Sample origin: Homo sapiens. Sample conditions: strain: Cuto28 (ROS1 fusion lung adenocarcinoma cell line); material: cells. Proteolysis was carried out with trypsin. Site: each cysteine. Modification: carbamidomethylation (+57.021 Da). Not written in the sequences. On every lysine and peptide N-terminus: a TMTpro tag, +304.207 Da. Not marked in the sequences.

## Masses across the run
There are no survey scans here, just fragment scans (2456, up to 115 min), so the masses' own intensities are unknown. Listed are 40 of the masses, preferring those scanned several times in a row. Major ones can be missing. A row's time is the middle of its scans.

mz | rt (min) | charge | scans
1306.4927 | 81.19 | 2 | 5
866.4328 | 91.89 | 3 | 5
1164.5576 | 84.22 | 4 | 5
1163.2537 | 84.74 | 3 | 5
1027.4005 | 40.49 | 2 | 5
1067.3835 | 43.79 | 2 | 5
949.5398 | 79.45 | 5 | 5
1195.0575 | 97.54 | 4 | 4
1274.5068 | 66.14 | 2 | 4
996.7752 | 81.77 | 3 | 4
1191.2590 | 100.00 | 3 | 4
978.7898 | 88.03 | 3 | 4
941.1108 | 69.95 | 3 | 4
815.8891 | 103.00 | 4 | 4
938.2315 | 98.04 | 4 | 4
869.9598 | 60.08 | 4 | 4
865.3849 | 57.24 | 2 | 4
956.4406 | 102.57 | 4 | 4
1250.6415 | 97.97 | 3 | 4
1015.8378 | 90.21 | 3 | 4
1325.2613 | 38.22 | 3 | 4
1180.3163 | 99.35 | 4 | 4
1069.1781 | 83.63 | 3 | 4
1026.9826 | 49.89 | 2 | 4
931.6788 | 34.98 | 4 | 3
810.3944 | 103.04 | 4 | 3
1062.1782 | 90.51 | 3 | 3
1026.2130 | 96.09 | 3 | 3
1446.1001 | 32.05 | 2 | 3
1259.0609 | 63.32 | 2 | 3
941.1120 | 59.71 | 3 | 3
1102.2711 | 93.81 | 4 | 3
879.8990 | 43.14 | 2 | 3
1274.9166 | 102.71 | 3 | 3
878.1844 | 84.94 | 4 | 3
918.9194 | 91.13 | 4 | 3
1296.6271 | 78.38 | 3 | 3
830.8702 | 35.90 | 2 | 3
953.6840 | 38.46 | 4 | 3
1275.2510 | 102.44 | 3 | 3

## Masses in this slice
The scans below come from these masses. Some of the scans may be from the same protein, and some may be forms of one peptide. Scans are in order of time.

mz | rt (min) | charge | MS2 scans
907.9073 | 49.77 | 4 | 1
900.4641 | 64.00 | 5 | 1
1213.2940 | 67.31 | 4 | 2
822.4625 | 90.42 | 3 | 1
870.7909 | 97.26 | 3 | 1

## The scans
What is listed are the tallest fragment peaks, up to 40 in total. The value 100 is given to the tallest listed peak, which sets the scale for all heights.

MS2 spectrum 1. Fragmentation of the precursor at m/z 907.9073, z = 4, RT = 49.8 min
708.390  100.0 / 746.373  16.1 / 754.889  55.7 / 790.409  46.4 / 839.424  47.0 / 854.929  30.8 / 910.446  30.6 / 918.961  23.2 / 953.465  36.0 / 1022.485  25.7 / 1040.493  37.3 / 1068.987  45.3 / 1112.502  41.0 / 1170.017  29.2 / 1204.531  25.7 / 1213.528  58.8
Peaks accounted for:
754.889 → y11^2
790.409 → y12^2
854.929 → y13^2
918.961 → y14^2
1068.987 → y16^2
1112.502 → y17^2
1170.017 → y18^2
1213.528 → y19^2
708.390 → b4
839.424 → b5
953.465 → b6
1040.493 → b7
746.373 → y11-17^2
910.446 → y14-17^2
1204.531 → y19-18^2
1022.485 → b7-18
Top hit: SSTQMNSYSDSGY[Phospho]QEAGSFHNSQNVSK
Conf.: 0.85

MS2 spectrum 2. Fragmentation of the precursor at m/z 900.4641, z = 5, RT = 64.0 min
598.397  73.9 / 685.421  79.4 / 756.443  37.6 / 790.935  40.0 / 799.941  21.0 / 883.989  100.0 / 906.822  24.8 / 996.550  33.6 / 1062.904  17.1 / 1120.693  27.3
Peaks accounted for:
598.397 → y2
685.421 → y3
756.443 → y4
799.941 → b9^2
883.989 → b11^2
996.550 → b13^2
1120.693 → b5-98
790.935 → b9-18^2
Top hit: AKTQT[Phospho]PPVSPAPQPTEERLPSSPVY[Phospho]EDAASFK
Conf.: 0.20
Alternative assignments: AKTQTPPVS[Phospho]PAPQPTEERLPSSPVY[Phospho]EDAASFK 0.10; AKTQT[Phospho]PPVSPAPQPTEERLPSS[Phospho]PVYEDAASFK 0.05; AKT[Phospho]QTPPVSPAPQPTEERLPSSPVY[Phospho]EDAASFK 0.05
Same sequence; the site is what is uncertain.

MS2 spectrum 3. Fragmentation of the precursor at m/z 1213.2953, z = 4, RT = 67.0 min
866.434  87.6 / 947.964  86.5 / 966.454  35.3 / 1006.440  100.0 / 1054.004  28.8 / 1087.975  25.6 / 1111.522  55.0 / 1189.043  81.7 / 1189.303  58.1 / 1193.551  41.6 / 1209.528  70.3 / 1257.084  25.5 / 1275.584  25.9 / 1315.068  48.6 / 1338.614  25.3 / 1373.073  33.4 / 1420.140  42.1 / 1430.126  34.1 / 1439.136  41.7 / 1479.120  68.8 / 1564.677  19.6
Peaks accounted for:
1006.440 → y17^2
1087.975 → y18^2
1315.068 → y21^2
866.434 → b12^2
947.964 → b13^2
1054.004 → b15^2
1111.522 → b16^2
1257.084 → b18^2
1338.614 → b19^2
1420.140 → b20^2
Top hit: RVPEYYGPYSSQYPDDYQYYPPGVRPESICSMPAY[Phospho]DR
Conf.: 0.40
Alternative assignments: RVPEYYGPYSSQYPDDYQYY[Phospho]PPGVRPESICSMPAYDR 0.15
Same sequence; the site is what is uncertain.

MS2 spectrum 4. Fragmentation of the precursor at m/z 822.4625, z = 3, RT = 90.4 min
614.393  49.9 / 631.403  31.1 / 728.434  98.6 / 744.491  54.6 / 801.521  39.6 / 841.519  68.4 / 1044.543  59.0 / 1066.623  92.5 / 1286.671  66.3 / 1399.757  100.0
Peaks accounted for:
614.393 → y2
728.434 → y3
841.519 → y4
1066.623 → y6
631.403 → b4
744.491 → b5
801.521 → b6
1044.543 → b7
1286.671 → b9
1399.757 → b10
Top hit: VGLGLGY[Phospho]LELPQINYK
Conf.: 0.99

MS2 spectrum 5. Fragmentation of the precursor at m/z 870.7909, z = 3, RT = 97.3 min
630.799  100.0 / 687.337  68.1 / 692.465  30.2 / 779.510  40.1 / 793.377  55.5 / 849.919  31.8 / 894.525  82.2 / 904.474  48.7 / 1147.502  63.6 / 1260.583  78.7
Peaks accounted for:
692.465 → y3
894.525 → y5
904.474 → b6
1147.502 → b7
1260.583 → b8
Top hit: VENGAEY[Phospho]ILETIDSLQK
Conf.: 0.90

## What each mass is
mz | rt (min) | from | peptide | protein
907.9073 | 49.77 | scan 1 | SSTQMNSYSDSGY[Phospho]QEAGSFHNSQNVSK | PKP4 (or a close relative)
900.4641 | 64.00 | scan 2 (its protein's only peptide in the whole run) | AKTQT[Phospho]PPVSPAPQPTEERLPSSPVY[Phospho]EDAASFK (only a guess) | CTTN, if the peptide is right (rests on one peptide)
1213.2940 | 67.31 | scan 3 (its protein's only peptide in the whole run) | RVPEYYGPYSSQYPDDYQYYPPGVRPESICSMPAY[Phospho]DR (only a guess) | PLEKHA6, if the peptide is right (rests on one peptide)
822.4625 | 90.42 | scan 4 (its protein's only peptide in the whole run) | VGLGLGY[Phospho]LELPQINYK | FLII (rests on one peptide)
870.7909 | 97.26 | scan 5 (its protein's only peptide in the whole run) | VENGAEY[Phospho]ILETIDSLQK | SH2B2 (rests on one peptide)